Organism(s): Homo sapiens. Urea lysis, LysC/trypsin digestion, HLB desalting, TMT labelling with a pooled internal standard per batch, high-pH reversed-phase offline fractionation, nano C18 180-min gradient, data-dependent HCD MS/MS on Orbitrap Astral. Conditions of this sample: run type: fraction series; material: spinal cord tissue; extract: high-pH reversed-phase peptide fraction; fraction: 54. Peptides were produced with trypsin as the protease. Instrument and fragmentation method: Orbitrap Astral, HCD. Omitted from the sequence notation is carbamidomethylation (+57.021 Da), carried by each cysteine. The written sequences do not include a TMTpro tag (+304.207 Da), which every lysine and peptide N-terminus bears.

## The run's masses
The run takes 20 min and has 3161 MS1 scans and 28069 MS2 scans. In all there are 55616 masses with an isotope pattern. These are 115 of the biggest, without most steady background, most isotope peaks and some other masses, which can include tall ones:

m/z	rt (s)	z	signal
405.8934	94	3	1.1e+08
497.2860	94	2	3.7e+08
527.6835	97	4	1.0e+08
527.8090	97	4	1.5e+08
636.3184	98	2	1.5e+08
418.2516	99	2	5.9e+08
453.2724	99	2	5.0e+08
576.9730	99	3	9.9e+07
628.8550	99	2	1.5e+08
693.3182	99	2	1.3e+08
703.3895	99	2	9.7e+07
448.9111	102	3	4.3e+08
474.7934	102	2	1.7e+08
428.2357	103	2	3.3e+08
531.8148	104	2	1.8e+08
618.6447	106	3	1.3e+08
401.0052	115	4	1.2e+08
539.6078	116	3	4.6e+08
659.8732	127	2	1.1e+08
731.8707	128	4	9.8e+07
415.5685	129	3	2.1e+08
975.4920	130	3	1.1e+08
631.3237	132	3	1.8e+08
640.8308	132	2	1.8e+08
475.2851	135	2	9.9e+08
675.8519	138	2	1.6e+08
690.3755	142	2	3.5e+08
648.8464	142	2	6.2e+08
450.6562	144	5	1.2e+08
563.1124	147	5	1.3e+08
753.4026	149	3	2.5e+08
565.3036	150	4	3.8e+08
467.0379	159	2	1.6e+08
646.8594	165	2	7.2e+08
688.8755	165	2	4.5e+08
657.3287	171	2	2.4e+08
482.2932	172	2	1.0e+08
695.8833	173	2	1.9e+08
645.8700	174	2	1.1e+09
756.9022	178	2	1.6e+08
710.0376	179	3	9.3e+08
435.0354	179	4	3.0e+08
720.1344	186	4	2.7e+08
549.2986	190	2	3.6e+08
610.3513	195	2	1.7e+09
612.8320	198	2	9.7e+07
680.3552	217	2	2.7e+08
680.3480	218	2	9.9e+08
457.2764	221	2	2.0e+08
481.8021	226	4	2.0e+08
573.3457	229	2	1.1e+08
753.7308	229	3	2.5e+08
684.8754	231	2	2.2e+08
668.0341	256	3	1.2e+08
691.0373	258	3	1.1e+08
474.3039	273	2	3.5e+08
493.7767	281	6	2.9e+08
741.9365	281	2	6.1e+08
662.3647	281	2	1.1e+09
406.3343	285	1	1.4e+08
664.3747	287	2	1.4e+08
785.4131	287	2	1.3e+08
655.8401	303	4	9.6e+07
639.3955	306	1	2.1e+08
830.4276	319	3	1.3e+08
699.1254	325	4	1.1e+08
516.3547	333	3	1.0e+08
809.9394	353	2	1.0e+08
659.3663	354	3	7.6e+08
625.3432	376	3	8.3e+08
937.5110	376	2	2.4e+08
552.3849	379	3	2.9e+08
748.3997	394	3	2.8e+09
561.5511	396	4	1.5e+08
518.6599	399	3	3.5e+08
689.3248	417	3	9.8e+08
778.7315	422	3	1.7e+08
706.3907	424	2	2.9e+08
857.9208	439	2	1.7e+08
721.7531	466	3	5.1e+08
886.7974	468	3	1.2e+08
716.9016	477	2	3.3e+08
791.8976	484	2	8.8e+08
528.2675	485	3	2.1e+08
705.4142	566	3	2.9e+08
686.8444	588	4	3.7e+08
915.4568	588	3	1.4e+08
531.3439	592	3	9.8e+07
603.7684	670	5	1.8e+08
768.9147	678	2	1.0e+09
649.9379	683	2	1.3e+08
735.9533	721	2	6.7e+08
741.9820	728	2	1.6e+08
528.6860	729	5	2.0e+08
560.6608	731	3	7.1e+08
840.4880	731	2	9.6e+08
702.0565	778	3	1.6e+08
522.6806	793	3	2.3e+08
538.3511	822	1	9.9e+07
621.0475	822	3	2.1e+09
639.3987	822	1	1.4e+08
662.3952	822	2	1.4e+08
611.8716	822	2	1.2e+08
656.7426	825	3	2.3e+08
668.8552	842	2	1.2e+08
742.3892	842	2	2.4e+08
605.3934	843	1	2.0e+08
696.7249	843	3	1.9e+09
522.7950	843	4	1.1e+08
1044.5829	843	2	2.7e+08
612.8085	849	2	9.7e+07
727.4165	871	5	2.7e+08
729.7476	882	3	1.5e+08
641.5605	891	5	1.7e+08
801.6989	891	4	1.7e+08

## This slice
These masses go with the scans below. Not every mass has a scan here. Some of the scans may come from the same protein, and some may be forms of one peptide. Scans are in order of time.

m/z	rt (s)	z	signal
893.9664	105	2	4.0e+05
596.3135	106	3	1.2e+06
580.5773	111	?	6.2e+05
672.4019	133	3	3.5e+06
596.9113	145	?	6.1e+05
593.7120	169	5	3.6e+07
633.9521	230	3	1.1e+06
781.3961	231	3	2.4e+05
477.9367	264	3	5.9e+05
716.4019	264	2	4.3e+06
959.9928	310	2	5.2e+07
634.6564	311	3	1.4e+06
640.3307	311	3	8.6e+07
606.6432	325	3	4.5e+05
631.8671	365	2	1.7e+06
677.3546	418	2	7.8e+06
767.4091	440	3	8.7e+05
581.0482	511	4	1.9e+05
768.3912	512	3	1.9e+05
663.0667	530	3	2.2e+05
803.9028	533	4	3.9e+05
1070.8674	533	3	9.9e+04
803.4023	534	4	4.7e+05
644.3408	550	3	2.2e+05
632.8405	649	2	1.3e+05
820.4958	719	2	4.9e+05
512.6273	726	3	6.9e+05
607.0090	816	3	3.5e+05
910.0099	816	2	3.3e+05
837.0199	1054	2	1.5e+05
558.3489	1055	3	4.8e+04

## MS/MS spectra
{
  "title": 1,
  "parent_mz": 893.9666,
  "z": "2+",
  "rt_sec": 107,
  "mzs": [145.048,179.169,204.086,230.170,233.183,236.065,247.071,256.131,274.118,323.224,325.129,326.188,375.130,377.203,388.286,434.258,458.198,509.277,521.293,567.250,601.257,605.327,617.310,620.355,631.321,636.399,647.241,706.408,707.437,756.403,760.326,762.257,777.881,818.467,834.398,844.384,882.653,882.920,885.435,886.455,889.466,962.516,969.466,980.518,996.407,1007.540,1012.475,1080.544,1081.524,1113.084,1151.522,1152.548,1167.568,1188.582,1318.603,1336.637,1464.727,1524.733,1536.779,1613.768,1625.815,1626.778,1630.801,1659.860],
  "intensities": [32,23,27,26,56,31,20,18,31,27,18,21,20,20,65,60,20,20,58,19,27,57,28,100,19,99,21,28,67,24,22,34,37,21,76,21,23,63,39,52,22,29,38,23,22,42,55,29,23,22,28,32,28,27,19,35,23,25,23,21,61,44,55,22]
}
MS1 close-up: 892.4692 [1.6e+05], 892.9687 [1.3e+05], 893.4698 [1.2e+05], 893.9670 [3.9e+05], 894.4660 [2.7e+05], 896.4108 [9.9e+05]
Peak annotations:
| m/z | ion |
|---|---|
| 636.399 | y3 |
| 707.437 | y4 |
| 1007.540 | y7 |
| 1167.568 | y8 |
| 434.258 | b1 |
| 521.293 | b2 |
| 620.355 | b3 |
| 1151.522 | b8 |
| 1336.637 | b10 |
| 818.467 | y5-17 |
| 1318.603 | b10-18 |
| 375.130 | internal VCD |
Assignment: ESVCDGQAGQK
Conf.: 0.99
Protein: Isoform 2 of Breast carcinoma-amplified sequence 1 (BCAS1, O75363-2)

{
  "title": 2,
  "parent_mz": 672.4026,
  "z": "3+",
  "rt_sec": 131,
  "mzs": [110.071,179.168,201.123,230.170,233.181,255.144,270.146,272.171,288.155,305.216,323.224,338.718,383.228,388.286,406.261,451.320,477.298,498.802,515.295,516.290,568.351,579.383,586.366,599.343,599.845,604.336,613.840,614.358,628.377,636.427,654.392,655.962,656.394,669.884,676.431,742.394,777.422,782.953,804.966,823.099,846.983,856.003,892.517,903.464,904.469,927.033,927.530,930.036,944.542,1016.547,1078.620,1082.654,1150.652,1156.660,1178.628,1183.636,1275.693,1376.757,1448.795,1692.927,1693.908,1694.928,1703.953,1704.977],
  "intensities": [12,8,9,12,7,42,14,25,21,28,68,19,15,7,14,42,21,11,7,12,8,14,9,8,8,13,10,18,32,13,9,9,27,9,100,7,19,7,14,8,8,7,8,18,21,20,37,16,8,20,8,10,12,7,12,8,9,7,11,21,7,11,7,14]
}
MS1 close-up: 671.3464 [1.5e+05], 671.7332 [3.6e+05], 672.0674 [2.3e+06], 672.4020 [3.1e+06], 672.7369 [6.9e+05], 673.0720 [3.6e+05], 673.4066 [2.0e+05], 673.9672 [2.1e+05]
Peak annotations:
| m/z | ion |
|---|---|
| 451.320 | y1 |
| 579.383 | y2 |
| 676.431 | y3 |
| 338.718 | y3^2+ |
| 406.261 | b1 |
| 782.953 | b9^2+ |
| 305.216 | tag ion |
Assignment: TEEVSGKPQK
Conf.: 0.35
Protein: Teashirt homolog 1 (TSHZ1, Q6ZSZ6), if the peptide is right

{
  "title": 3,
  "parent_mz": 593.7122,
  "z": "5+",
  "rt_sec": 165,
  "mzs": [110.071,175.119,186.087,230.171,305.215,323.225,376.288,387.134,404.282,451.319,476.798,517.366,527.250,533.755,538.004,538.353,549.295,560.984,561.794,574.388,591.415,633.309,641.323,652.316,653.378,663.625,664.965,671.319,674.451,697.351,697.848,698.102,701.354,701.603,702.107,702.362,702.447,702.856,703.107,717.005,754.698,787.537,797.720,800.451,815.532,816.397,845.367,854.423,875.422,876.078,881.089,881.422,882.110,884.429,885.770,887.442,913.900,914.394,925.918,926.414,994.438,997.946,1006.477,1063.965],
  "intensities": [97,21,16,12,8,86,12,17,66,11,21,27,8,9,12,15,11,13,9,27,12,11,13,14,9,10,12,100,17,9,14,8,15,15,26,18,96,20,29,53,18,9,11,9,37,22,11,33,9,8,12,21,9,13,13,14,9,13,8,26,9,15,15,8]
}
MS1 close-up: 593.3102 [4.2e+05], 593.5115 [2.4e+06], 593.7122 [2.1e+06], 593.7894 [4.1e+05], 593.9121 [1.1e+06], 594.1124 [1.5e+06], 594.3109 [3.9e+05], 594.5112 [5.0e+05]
Peak annotations: -
Assignment: unidentified

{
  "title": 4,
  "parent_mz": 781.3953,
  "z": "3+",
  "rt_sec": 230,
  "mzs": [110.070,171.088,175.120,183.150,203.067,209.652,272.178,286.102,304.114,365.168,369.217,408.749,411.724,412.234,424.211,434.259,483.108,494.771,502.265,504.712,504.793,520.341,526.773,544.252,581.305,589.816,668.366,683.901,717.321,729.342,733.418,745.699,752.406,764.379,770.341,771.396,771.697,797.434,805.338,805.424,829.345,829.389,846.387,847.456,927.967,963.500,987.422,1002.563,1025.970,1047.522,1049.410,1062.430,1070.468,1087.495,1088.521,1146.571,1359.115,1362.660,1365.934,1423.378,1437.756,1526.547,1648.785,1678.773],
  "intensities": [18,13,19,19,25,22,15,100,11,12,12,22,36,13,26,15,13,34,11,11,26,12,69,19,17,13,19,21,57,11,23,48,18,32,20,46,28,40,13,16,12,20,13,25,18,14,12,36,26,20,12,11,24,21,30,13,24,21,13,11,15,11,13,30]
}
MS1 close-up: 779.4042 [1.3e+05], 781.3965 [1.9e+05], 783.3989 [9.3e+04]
Peak annotations: -
Assignment: unassigned

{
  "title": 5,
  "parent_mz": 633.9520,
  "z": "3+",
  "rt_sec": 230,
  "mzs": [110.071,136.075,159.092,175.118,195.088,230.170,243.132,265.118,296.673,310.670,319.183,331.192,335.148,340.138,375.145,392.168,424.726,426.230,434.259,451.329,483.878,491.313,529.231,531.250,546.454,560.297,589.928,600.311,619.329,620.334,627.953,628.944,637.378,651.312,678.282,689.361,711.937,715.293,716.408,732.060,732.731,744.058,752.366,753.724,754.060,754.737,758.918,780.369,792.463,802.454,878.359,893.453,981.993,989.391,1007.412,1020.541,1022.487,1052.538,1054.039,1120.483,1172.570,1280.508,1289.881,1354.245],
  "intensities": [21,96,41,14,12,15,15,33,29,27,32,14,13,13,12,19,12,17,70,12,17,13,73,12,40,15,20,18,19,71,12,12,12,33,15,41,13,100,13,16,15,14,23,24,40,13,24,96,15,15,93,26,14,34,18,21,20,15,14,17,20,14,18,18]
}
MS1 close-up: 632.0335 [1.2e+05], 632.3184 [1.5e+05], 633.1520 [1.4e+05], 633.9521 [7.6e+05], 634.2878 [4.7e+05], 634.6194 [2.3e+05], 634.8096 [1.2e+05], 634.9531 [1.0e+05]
Peak annotations:
| m/z | ion |
|---|---|
| 175.118 | y1 |
| 335.148 | y2 |
| 392.168 | y3 |
| 529.231 | y4 |
| 265.118 | y4^2+ |
| 715.293 | y6 |
| 878.359 | y7 |
| 1007.412 | y8 |
| 1120.483 | y9 |
| 1280.508 | y10 |
| 434.259 | b1 |
| 620.334 | b2 |
| 780.369 | b3 |
| 893.453 | b4 |
| 1022.487 | b5 |
| 375.145 | y3-17 |
| 989.391 | y8-18 |
| 752.366 | a3 |
| 627.953 | p-18^3+ |
| 195.088 | internal HG |
| 243.132 | internal LE |
| 110.071 | H immonium |
| 136.075 | Y immonium |
| 159.092 | W immonium |
Assignment: EWCLEYGEHGCR
Conf.: 0.99
Protein: Glutathione S-transferase LANCL1 (LANCL1, O43813)

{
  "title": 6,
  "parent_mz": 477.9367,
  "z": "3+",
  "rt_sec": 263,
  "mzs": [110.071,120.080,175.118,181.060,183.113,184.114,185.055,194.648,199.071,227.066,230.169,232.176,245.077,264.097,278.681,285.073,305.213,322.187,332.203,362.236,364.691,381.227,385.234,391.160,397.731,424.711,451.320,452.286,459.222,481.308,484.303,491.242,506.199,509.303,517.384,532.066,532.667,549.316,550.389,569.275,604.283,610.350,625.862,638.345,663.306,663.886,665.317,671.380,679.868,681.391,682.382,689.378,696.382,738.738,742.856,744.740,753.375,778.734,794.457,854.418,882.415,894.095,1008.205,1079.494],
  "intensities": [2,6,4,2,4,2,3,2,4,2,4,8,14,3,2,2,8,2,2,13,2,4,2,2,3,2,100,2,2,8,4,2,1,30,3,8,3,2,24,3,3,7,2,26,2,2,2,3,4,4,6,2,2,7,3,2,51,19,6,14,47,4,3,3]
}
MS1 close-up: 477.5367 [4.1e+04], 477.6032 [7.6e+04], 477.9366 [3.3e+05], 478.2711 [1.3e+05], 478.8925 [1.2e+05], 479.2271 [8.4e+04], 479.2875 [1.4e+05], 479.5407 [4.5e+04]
Peak annotations:
| m/z | ion |
|---|---|
| 451.320 | y1 |
| 550.389 | y2 |
| 794.457 | y4 |
| 397.731 | y4^2+ |
| 362.236 | b1 |
| 509.303 | b2 |
| 638.345 | b3 |
| 753.375 | b4 |
| 882.415 | b5 |
| 481.308 | a2 |
| 610.350 | a3 |
| 854.418 | a5 |
| 227.066 | internal ED-18 |
| 245.077 | internal ED |
| 120.080 | F immonium |
| 305.213 | tag ion |
Assignment: GFEDEVK
Conf.: 0.98
Protein: eIF5-mimic protein 2 (BZW1, Q7L1Q6)

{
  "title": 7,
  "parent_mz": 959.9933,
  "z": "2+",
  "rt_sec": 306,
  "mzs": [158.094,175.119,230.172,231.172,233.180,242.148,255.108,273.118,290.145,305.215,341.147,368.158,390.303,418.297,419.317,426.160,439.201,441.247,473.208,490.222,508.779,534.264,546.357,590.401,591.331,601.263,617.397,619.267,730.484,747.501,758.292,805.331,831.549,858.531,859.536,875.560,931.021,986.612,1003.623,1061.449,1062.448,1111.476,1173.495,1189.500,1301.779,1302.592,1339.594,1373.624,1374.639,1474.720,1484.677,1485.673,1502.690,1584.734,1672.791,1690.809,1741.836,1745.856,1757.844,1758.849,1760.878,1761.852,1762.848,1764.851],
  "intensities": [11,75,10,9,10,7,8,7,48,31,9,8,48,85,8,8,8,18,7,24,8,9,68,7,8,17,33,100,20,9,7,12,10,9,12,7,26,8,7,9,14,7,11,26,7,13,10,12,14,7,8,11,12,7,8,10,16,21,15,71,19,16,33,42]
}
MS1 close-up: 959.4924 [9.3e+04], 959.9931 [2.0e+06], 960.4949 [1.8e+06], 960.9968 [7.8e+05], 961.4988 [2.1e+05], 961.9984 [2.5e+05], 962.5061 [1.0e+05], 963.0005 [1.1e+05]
Peak annotations:
| m/z | ion |
|---|---|
| 175.119 | y1 |
| 290.145 | y2 |
| 490.222 | y4 |
| 619.267 | y5 |
| 805.331 | y7 |
| 1061.449 | y9 |
| 1189.500 | y10 |
| 1302.592 | y11 |
| 1373.624 | y12 |
| 418.297 | b1 |
| 546.357 | b2 |
| 617.397 | b3 |
| 730.484 | b4 |
| 858.531 | b5 |
| 158.094 | y1-17 |
| 273.118 | y2-17 |
| 601.263 | y5-18 |
| 1484.677 | y13-17 |
| 390.303 | a1 |
| 242.148 | internal LQ |
| 441.247 | internal QALQ |
| 305.215 | tag ion |
| 1374.639 | y12 M+1 |
| 1485.673 | y13-17 M+1 |
Assignment: IQALQQQADEAEDR
Conf.: 0.99
Protein: Tropomyosin alpha-4 chain (TPM4, P67936)

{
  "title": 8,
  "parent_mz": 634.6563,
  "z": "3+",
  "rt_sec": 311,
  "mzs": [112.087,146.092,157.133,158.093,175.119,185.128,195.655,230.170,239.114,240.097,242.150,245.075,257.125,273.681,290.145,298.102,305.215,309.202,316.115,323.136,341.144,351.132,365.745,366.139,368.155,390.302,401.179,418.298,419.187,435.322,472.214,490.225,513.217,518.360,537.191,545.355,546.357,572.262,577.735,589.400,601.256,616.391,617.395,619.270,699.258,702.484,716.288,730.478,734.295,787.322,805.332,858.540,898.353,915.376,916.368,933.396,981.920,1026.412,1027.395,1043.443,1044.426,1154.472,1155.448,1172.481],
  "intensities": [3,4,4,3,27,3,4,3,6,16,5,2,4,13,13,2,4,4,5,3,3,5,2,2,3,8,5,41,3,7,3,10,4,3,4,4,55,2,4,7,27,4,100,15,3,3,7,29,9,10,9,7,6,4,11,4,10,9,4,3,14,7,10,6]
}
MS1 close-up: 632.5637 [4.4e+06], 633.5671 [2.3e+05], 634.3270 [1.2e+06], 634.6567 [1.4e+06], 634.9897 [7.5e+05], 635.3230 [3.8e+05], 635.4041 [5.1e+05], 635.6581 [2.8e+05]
Against scan 7, this peptide measures about 17.02 Da lighter. The peaks in common include scan 7's b3, b4, b5, y1, y2, y4, y5 and y7. Shifted by that mass: that scan's y9 to 1044.426, y10 to 1172.481.
Peak annotations:
| m/z | ion |
|---|---|
| 175.119 | y1 |
| 290.145 | y2 |
| 419.187 | y3 |
| 490.225 | y4 |
| 619.270 | y5 |
| 734.295 | y6 |
| 805.332 | y7 |
| 933.396 | y8 |
| 1044.426 | y9 |
| 1172.481 | y10 |
| 418.298 | b1 |
| 546.357 | b2 |
| 617.395 | b3 |
| 730.478 | b4 |
| 858.540 | b5 |
| 158.093 | y1-17 |
| 401.179 | y3-18 |
| 472.214 | y4-18 |
| 601.256 | y5-18 |
| 716.288 | y6-18 |
| 787.322 | y7-18 |
| 915.376 | y8-18 |
| 916.368 | y8-17 |
| 1026.412 | y9-18 |
| 1027.395 | y9-17 |
| 1154.472 | y10-18 |
| 1155.448 | y10-17 |
| 577.735 | y10-18^2+ |
| 390.302 | a1 |
| 518.360 | a2 |
| 589.400 | a3 |
| 702.484 | a4 |
| 157.133 | internal AL-28 |
| 185.128 | internal AL |
| 240.097 | internal QQ(-nh3) |
| 242.150 | internal LQ |
| 245.075 | internal DE |
| 298.102 | internal ADE-18 |
| 316.115 | internal ADE |
| 368.155 | internal QQ(-nh3)Q |
| 112.087 | R-17 immonium |
| 305.215 | tag ion |
Assignment: IQALQQ(-nh3)QADEAEDR
Conf.: 0.55
Lower-ranked matches: IQALQQQ(-nh3)ADEAEDR 0.20
Protein: Tropomyosin alpha-4 chain (TPM4, P67936), if the peptide is right

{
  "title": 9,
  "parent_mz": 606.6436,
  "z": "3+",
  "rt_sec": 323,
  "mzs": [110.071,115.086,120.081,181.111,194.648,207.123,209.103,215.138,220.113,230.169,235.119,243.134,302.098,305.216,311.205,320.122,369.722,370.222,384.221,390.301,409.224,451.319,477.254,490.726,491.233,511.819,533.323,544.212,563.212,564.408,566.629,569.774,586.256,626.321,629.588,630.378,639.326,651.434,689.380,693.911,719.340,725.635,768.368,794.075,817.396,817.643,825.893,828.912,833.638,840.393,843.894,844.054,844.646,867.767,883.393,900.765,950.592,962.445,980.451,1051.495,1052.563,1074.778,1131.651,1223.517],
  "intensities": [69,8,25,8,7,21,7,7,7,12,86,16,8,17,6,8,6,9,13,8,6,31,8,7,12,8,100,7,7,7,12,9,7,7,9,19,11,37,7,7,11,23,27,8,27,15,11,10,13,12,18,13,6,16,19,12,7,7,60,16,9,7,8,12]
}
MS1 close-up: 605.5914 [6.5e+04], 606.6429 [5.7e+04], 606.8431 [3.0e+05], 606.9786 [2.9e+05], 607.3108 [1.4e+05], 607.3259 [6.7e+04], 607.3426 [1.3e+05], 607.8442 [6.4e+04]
Peak annotations:
| m/z | ion |
|---|---|
| 639.326 | y5 |
| 768.368 | y6 |
| 883.393 | y7 |
| 980.451 | y8 |
| 490.726 | y8^2+ |
| 533.323 | b2 |
| 630.378 | b3 |
| 384.221 | b4^2+ |
| 962.445 | y8-18 |
| 586.256 | y10-17^2+ |
| 390.301 | a1 |
| 110.071 | H immonium |
Assignment: IDPHAPN(deam)EMLYGR
Conf.: 0.99
Protein: Glutathione S-transferase LANCL1 (LANCL1, O43813)

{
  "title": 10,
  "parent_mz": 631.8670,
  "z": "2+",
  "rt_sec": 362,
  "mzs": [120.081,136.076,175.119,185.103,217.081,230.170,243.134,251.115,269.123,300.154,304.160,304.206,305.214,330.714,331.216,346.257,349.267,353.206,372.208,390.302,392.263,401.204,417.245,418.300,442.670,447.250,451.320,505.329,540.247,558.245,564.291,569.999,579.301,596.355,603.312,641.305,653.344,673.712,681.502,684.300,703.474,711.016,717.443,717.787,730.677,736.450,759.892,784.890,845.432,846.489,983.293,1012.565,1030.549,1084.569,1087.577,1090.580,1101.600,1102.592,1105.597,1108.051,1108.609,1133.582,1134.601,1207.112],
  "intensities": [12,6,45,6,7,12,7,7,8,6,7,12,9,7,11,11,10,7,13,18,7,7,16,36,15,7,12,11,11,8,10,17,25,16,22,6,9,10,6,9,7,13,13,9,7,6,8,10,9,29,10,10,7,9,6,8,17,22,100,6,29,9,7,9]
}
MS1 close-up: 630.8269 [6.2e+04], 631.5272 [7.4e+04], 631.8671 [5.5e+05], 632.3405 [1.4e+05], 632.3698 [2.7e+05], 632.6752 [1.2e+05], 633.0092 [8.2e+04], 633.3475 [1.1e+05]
Peak annotations:
| m/z | ion |
|---|---|
| 175.119 | y1 |
| 304.160 | y2 |
| 417.245 | y3 |
| 603.312 | y5 |
| 845.432 | y7 |
| 418.300 | b1 |
| 717.443 | b4 |
| 846.489 | b5 |
| 390.302 | a1 |
| 300.154 | internal LEG |
| 305.214 | tag ion |
Assignment: ILEGELER
Conf.: 0.99
Protein: Tropomyosin alpha-4 chain (TPM4, P67936) (or a close relative)

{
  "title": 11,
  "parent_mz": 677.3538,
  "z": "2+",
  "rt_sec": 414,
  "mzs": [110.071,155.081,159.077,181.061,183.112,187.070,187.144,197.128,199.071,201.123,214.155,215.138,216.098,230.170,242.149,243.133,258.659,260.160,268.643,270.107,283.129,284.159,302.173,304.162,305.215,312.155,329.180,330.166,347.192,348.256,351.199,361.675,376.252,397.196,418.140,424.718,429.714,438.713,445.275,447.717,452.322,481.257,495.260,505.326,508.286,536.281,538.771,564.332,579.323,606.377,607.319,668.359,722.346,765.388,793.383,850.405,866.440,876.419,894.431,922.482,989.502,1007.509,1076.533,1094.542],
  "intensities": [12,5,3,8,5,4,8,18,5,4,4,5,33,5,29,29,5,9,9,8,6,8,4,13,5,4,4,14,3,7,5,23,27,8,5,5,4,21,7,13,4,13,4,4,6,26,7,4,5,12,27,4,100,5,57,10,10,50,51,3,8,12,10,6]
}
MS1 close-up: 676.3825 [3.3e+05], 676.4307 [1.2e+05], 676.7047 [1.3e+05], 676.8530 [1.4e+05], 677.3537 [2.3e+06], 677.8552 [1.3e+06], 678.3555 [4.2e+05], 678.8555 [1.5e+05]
Peak annotations:
| m/z | ion |
|---|---|
| 260.160 | y2 |
| 347.192 | y3 |
| 376.252 | b1 |
| 536.281 | b2 |
| 607.319 | b3 |
| 722.346 | b4 |
| 793.383 | b5 |
| 894.431 | b6 |
| 1007.509 | b7 |
| 1094.542 | b8 |
| 242.149 | y2-18 |
| 243.133 | y2-17 |
| 329.180 | y3-18 |
| 330.166 | y3-17 |
| 876.419 | b6-18 |
| 989.502 | b7-18 |
| 1076.533 | b8-18 |
| 348.256 | a1 |
| 508.286 | a2 |
| 579.323 | a3 |
| 765.388 | a5 |
| 866.440 | a6 |
| 159.077 | internal AD-28 |
| 183.112 | internal LS-18 |
| 187.070 | internal AD |
| 187.144 | internal TL-28 |
| 197.128 | internal TL-18 |
| 201.123 | internal LS |
| 215.138 | internal TL |
| 216.098 | internal SQ |
| 284.159 | internal TLS-18 |
| 302.173 | internal TLS |
| 418.140 | internal CADA |
| 305.215 | tag ion |
Assignment: ACADATLSQI
Conf.: 0.99
Protein: Guanine nucleotide-binding protein G(I)/G(S)/G(T) subunit beta-1 (GNB1, P62873)

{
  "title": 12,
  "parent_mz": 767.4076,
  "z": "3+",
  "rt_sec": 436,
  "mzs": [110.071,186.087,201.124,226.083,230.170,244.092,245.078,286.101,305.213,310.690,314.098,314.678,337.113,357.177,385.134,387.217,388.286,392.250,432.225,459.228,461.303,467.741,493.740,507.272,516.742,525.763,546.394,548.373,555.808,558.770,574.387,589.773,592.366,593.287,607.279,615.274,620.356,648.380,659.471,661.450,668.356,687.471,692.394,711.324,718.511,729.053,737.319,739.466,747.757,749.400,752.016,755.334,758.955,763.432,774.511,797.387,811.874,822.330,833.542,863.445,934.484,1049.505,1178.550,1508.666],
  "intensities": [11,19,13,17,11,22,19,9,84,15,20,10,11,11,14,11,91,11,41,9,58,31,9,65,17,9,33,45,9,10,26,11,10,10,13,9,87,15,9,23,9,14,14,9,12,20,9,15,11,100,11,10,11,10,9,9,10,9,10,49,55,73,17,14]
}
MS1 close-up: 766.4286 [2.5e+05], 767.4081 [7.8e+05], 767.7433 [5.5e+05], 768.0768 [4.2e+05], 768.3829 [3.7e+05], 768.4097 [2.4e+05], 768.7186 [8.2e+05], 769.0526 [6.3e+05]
Peak annotations:
| m/z | ion |
|---|---|
| 548.373 | y2 |
| 661.450 | y3 |
| 392.250 | b1 |
| 507.272 | b2 |
| 620.356 | b3 |
| 749.400 | b4 |
| 863.445 | b5 |
| 934.484 | b6 |
| 1049.505 | b7 |
| 1178.550 | b8 |
| 1508.666 | b12-18 |
| 592.366 | a3 |
| 357.177 | internal IEN |
| 305.213 | tag ion |
Assignment: SDIENADESSSSILKP
Conf.: 0.99
Protein: Electrogenic sodium bicarbonate cotransporter 1 (SLC4A4, Q9Y6R1)

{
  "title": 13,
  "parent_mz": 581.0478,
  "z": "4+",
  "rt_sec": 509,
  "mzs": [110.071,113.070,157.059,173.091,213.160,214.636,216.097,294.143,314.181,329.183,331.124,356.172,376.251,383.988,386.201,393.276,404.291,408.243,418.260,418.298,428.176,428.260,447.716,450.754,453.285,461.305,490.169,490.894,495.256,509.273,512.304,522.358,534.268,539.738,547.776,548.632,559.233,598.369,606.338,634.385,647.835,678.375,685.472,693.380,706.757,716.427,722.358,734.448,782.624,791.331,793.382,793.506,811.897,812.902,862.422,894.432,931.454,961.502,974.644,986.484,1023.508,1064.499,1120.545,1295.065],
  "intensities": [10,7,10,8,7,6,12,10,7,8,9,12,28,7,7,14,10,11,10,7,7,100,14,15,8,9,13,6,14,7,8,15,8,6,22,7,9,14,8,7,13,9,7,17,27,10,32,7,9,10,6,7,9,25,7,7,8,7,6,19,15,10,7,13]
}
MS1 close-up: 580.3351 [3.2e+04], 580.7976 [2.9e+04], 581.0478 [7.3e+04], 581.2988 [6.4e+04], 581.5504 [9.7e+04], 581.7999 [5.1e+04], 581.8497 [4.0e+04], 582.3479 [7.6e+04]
Peak annotations:
| m/z | ion |
|---|---|
| 428.260 | y4 |
| 214.636 | y4^2+ |
| 986.484 | y9 |
| 376.251 | b1 |
| 793.382 | b5 |
| 894.432 | b6 |
| 314.181 | y3-17 |
| 329.183 | internal LSQ |
| 331.124 | internal TN(deam)N |
Assignment: ACADATLSQITN(deam)NIDPVGR
Conf.: 0.20
Lower-ranked matches: ACADATLSQITNN(deam)IDPVGR 0.20
Protein: Guanine nucleotide-binding protein G(I)/G(S)/G(T) subunit beta-1 (GNB1, P62873), if the peptide is right

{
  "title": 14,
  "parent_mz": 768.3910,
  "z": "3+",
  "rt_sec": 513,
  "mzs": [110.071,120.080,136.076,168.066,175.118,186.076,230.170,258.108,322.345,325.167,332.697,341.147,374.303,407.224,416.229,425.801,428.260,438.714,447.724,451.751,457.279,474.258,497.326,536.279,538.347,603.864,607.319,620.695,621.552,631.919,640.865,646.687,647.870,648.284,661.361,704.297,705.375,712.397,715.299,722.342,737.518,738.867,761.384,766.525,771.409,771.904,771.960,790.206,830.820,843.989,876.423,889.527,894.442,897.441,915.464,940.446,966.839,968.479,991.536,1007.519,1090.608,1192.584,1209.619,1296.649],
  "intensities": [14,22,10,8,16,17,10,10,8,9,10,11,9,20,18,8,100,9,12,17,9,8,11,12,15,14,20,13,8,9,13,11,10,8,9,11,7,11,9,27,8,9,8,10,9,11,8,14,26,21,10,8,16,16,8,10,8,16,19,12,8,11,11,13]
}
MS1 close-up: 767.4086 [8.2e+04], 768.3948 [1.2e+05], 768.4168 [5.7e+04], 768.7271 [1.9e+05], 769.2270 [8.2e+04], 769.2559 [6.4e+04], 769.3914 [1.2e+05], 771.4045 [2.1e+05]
Peak annotations:
| m/z | ion |
|---|---|
| 175.118 | y1 |
| 428.260 | y4 |
| 968.479 | y9 |
| 1209.619 | y11 |
| 1296.649 | y12 |
| 705.375 | y13^2+ |
| 536.279 | b2 |
| 607.319 | b3 |
| 722.342 | b4 |
| 894.442 | b6 |
| 1007.519 | b7 |
| 1192.584 | y11-17 |
| 876.423 | b6-18 |
| 258.108 | internal ADA |
Assignment: ACADATLSQITN(-nh3)NIDPVGR
Conf.: 0.35
Lower-ranked matches: ACADATLSQITNN(-nh3)IDPVGR 0.35
Protein: Guanine nucleotide-binding protein G(I)/G(S)/G(T) subunit beta-1 (GNB1, P62873), if the peptide is right

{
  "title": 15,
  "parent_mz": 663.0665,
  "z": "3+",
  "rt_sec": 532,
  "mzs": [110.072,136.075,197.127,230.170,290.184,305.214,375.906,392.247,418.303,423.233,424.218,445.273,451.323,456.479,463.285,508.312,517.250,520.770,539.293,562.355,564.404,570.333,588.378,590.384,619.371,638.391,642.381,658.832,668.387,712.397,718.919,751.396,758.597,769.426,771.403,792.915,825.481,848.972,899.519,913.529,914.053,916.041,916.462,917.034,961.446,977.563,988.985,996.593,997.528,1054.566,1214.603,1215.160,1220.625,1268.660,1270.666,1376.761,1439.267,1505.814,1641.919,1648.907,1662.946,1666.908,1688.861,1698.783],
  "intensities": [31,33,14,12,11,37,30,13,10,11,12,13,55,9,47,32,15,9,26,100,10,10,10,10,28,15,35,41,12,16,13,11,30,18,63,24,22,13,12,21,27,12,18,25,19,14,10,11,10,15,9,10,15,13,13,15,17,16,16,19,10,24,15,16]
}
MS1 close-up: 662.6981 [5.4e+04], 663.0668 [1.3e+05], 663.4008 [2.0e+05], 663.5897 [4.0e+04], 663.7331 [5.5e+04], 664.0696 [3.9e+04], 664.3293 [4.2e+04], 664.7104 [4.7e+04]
Peak annotations: -
Assignment: no reliable match

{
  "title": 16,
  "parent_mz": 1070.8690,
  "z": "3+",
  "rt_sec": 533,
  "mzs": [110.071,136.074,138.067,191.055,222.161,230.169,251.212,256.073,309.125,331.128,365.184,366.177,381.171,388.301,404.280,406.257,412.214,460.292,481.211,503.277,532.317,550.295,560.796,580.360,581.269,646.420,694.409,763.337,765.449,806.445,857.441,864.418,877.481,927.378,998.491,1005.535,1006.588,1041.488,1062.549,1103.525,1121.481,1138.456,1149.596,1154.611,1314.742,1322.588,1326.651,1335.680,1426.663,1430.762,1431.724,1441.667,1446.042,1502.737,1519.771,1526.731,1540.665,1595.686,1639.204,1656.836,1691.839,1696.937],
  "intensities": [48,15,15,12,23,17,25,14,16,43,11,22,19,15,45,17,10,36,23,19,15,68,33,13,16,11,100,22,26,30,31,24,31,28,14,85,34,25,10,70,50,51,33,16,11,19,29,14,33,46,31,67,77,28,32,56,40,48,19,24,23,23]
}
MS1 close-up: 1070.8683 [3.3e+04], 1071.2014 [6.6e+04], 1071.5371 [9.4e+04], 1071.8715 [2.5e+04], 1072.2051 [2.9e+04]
Peak annotations:
| m/z | ion |
|---|---|
| 580.360 | y2 |
| 694.409 | y4 |
| 765.449 | y5 |
| 1154.611 | y8 |
| 1326.651 | y10 |
| 1441.667 | y11 |
| 1691.839 | y13 |
| 1103.525 | y19^2+ |
| 404.280 | b1 |
| 646.420 | b3 |
| 806.445 | b4 |
| 877.481 | b5 |
| 1005.535 | b6 |
| 1062.549 | b7 |
| 1149.596 | b8 |
| 1335.680 | b10 |
| 1519.771 | b12 |
| 1656.836 | b13 |
| 1431.724 | b11-17 |
| 1502.737 | b12-17 |
| 331.128 | internal GSAD |
| 366.177 | internal HLD |
| 110.071 | H immonium |
| 136.074 | Y immonium |
Assignment: VELCAQGSADLAHLDDGPYEAGGEK
Conf.: 0.99
Protein: Integrin alpha-7 (ITGA7, Q13683)

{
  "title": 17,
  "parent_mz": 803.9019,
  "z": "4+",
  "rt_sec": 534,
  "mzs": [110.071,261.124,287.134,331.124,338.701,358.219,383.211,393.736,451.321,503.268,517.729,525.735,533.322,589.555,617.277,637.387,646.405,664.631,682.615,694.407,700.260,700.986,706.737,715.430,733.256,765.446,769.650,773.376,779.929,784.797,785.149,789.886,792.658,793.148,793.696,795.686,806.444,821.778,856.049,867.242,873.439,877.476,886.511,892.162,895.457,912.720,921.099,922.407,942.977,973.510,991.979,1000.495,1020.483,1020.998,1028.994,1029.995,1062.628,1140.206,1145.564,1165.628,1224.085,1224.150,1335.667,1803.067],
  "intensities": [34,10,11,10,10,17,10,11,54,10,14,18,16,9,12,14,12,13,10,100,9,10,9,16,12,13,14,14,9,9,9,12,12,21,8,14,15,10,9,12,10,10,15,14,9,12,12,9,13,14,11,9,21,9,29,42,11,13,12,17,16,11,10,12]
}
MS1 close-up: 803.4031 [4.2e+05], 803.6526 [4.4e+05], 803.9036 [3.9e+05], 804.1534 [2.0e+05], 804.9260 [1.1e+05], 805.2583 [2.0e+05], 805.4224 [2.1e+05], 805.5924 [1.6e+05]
Peak annotations:
| m/z | ion |
|---|---|
| 451.321 | y1 |
| 637.387 | y3 |
| 694.407 | y4 |
| 765.446 | y5 |
| 533.322 | b2 |
| 646.405 | b3 |
| 806.444 | b4 |
| 877.476 | b5 |
| 1335.667 | b10 |
| 942.977 | b15^2+ |
| 1000.495 | b16^2+ |
| 1028.994 | b17^2+ |
| 338.701 | y4-18^2+ |
| 991.979 | b16-17^2+ |
| 1020.483 | b17-17^2+ |
| 331.124 | internal GSAD |
| 110.071 | H immonium |
Assignment: VELCAQGSADLAHLDDGPYEAGGEK picked at isotope +2
Conf.: 0.99
Protein: Integrin alpha-7 (ITGA7, Q13683)

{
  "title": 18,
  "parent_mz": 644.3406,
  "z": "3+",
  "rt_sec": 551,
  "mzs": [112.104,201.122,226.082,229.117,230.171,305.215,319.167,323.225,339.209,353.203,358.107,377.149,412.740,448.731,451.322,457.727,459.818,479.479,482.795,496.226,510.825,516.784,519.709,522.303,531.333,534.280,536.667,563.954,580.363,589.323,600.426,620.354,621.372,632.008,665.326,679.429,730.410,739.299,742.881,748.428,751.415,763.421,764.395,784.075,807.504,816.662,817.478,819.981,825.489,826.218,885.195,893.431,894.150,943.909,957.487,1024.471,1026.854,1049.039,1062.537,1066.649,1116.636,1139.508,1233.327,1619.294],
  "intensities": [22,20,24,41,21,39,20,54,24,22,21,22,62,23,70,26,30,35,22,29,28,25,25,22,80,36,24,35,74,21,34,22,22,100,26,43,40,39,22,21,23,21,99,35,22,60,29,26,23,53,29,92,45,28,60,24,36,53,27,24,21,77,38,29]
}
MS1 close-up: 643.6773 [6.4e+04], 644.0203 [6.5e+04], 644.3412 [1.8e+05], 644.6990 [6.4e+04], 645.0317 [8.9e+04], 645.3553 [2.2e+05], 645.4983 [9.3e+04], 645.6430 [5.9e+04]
Peak annotations:
| m/z | ion |
|---|---|
| 451.322 | y1 |
| 580.363 | y2 |
| 679.429 | y3 |
| 534.280 | b2 |
| 665.326 | b3 |
| 764.395 | b4 |
| 893.431 | b5 |
| 1024.471 | b6 |
| 1139.508 | b7 |
| 305.215 | tag ion |
Assignment: NDMVEMDIVEK
Conf.: 0.99
Protein: Kinesin-associated protein 3 (KIFAP3, Q92845)

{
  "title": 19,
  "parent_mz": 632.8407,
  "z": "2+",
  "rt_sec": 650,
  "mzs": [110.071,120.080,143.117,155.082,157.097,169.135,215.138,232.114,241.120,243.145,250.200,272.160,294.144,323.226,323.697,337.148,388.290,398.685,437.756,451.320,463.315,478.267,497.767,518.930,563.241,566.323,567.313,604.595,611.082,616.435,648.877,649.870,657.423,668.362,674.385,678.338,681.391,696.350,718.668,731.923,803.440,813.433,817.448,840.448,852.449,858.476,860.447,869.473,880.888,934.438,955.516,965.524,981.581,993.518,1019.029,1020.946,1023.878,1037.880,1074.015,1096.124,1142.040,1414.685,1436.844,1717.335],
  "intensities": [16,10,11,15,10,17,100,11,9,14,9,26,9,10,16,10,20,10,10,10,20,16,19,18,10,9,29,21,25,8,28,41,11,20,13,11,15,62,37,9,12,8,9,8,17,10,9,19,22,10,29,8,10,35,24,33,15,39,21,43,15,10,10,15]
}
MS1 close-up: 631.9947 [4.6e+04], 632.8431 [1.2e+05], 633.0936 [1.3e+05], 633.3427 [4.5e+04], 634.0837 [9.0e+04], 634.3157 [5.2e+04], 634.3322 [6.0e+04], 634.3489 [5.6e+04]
Peak annotations:
| m/z | ion |
|---|---|
| 215.138 | y2 |
| 272.160 | y3 |
| 567.313 | b2 |
| 696.350 | b3 |
| 993.518 | b6 |
| 678.338 | b3-18 |
| 668.362 | a3 |
| 965.524 | a6 |
| 120.080 | F immonium |
Assignment: DFEPSLGPV
Conf.: 0.95
Protein: Decorin (DCN, P07585)

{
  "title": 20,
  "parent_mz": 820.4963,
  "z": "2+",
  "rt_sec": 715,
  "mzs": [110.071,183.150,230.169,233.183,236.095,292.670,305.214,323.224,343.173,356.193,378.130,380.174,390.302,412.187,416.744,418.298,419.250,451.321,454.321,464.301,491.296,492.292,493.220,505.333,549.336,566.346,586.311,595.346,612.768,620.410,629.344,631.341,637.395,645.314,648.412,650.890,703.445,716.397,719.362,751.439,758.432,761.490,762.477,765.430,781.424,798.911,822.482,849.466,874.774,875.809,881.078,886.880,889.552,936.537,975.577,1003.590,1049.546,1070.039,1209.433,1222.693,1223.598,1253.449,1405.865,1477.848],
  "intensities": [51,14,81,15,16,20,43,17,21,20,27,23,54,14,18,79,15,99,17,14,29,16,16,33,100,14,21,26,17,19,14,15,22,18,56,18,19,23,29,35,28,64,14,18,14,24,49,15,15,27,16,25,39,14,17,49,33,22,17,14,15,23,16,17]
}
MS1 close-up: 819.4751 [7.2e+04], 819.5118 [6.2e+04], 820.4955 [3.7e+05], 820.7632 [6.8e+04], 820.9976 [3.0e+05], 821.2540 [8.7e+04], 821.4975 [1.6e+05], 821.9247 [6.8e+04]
Peak annotations:
| m/z | ion |
|---|---|
| 451.321 | y1 |
| 637.395 | y2 |
| 751.439 | y3 |
| 822.482 | y4 |
| 1222.693 | y8 |
| 418.298 | b1 |
| 549.336 | b2 |
| 648.412 | b3 |
| 761.490 | b4 |
| 889.552 | b6 |
| 1003.590 | b7 |
| 390.302 | a1 |
| 620.410 | a3 |
| 356.193 | internal LGAN |
| 305.214 | tag ion |
Assignment: IMVLGANWK
Conf.: 0.99
Protein: SEC14-like protein 2 (SEC14L2, O76054)

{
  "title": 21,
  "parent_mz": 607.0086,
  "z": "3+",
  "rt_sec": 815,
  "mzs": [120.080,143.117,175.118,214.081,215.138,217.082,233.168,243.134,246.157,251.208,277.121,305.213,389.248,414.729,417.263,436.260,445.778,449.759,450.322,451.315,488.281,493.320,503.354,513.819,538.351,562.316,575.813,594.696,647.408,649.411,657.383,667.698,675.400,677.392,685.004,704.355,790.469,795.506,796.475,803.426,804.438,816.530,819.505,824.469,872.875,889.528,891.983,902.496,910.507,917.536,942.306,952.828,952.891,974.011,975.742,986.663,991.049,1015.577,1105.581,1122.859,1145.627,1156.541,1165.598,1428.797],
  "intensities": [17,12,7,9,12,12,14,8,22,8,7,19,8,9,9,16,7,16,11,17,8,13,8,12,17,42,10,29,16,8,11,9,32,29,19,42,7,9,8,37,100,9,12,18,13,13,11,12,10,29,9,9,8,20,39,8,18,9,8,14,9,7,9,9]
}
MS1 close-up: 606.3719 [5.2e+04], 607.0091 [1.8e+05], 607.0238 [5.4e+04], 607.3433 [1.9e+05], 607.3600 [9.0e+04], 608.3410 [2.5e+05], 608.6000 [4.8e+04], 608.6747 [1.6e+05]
Peak annotations:
| m/z | ion |
|---|---|
| 175.118 | y1 |
| 246.157 | y2 |
| 488.281 | y4 |
| 704.355 | y6 |
| 803.426 | y7 |
| 902.496 | y8 |
| 1015.577 | y9 |
| 562.316 | b2 |
| 675.400 | b3 |
| 804.438 | b4 |
| 917.536 | b5 |
| 657.383 | b3-18 |
| 647.408 | a3 |
| 889.528 | a5 |
| 305.213 | tag ion |
Assignment: QELELVVSELEAR
Conf.: 0.99
Protein: Myosin-14 (MYH14, Q7Z406)

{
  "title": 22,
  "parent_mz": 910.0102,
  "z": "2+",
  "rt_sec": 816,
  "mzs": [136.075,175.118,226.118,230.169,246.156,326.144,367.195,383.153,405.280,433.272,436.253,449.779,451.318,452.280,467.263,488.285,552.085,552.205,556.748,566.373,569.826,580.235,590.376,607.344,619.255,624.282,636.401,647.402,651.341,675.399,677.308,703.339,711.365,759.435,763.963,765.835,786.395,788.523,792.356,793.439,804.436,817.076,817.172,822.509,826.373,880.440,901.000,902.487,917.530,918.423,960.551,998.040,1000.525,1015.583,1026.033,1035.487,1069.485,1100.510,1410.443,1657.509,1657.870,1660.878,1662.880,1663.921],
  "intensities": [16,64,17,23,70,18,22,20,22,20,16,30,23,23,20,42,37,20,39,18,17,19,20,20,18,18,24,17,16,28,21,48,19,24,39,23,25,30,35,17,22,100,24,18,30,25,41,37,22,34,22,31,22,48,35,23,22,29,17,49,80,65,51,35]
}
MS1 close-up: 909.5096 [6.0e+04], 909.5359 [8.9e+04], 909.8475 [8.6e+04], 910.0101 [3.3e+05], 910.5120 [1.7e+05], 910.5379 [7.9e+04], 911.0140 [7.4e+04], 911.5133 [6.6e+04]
Same neutral mass as scan 21, in a different charge state and at about the same time. The peaks in common include scan 21's b3, b4, b5, y1, y2, y4, y8 and y9.
Peak annotations:
| m/z | ion |
|---|---|
| 175.118 | y1 |
| 246.156 | y2 |
| 488.285 | y4 |
| 902.487 | y8 |
| 1015.583 | y9 |
| 433.272 | b1 |
| 675.399 | b3 |
| 804.436 | b4 |
| 917.530 | b5 |
| 786.395 | y7-17 |
| 405.280 | a1 |
| 647.402 | a3 |
| 901.000 | p-18^2+ |
Assignment: QELELVVSELEAR
Conf.: 0.99
Protein: Myosin-14 (MYH14, Q7Z406)

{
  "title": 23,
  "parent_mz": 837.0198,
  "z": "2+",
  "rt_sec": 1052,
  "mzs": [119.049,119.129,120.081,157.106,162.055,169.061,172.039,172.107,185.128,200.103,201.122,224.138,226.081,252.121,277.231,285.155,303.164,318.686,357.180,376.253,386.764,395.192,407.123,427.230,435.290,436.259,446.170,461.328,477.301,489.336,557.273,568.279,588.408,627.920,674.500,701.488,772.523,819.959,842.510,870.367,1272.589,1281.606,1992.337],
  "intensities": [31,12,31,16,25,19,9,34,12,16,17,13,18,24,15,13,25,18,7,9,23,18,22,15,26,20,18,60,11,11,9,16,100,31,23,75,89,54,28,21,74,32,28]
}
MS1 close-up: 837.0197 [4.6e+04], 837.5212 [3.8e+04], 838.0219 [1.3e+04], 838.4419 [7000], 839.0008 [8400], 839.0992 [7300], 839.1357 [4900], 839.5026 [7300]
Peak annotations:
| m/z | ion |
|---|---|
| 303.164 | y3 |
| 376.253 | b1 |
| 489.336 | b2 |
| 588.408 | b3 |
| 701.488 | b4 |
| 772.523 | b5 |
| 285.155 | y3-18 |
| 357.180 | y4-17 |
| 120.081 | F immonium |
Assignment: ALVIAPLFGIAQGV
Conf.: 0.85
Protein: Mitochondrial glutamate carrier 2 (SLC25A18, Q9H1K4)

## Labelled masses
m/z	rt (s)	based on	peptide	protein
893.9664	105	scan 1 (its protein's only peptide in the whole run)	ESVCDGQAGQK	BCAS1 (rests on one peptide)
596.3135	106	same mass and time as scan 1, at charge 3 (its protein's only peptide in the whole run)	ESVCDGQAGQK	BCAS1 (rests on one peptide)
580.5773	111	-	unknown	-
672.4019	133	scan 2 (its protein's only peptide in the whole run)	TEEVSGKPQK (only a guess)	TSHZ1, if the peptide is right (rests on one peptide)
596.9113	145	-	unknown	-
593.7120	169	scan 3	unknown	-
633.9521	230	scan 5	EWCLEYGEHGCR	LANCL1
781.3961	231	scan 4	unknown	-
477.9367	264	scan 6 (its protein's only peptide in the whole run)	GFEDEVK	BZW1 (rests on one peptide)
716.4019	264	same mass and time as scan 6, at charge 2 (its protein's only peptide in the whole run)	GFEDEVK	BZW1 (rests on one peptide)
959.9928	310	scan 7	IQALQQQADEAEDR	TPM4
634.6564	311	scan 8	IQALQQ(-nh3)QADEAEDR (uncertain)	TPM4, if the peptide is right
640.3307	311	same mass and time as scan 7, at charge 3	IQALQQQADEAEDR	TPM4
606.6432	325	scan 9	IDPHAPN(deam)EMLYGR	LANCL1
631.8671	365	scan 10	ILEGELER	TPM4 (or a close relative)
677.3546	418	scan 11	ACADATLSQI	GNB1
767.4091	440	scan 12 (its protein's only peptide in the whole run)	SDIENADESSSSILKP	SLC4A4 (rests on one peptide)
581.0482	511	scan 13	ACADATLSQITN(deam)NIDPVGR (only a guess)	GNB1, if the peptide is right
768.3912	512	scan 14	ACADATLSQITN(-nh3)NIDPVGR (only a guess)	GNB1, if the peptide is right
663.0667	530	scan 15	unknown	-
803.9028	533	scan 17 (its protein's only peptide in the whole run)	VELCAQGSADLAHLDDGPYEAGGEK picked at isotope +2	ITGA7 (rests on one peptide)
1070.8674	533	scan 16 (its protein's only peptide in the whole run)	VELCAQGSADLAHLDDGPYEAGGEK	ITGA7 (rests on one peptide)
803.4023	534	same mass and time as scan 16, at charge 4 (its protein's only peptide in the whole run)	VELCAQGSADLAHLDDGPYEAGGEK	ITGA7 (rests on one peptide)
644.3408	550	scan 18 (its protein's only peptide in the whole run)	NDMVEMDIVEK	KIFAP3 (rests on one peptide)
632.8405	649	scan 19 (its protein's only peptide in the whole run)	DFEPSLGPV	DCN (rests on one peptide)
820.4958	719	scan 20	IMVLGANWK	SEC14L2
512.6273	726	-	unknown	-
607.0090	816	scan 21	QELELVVSELEAR	MYH14
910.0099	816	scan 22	QELELVVSELEAR	MYH14
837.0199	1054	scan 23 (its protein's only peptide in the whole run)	ALVIAPLFGIAQGV	SLC25A18 (rests on one peptide)
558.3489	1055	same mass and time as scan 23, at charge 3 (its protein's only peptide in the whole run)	ALVIAPLFGIAQGV	SLC25A18 (rests on one peptide)

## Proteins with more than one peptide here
- Scans 5 and 9: 2 peptides of Glutathione S-transferase LANCL1 (LANCL1, O43813). These scans cover residues 143-155 and 353-364 of its 399 residues.
- Scans 7 and 10: 2 peptides of Tropomyosin alpha-4 chain (TPM4, P67936). These scans cover residues 14-27 and 135-142 of its 248 residues. 1 of the peptides could also come from a close relative. Scan 8 may belong here too.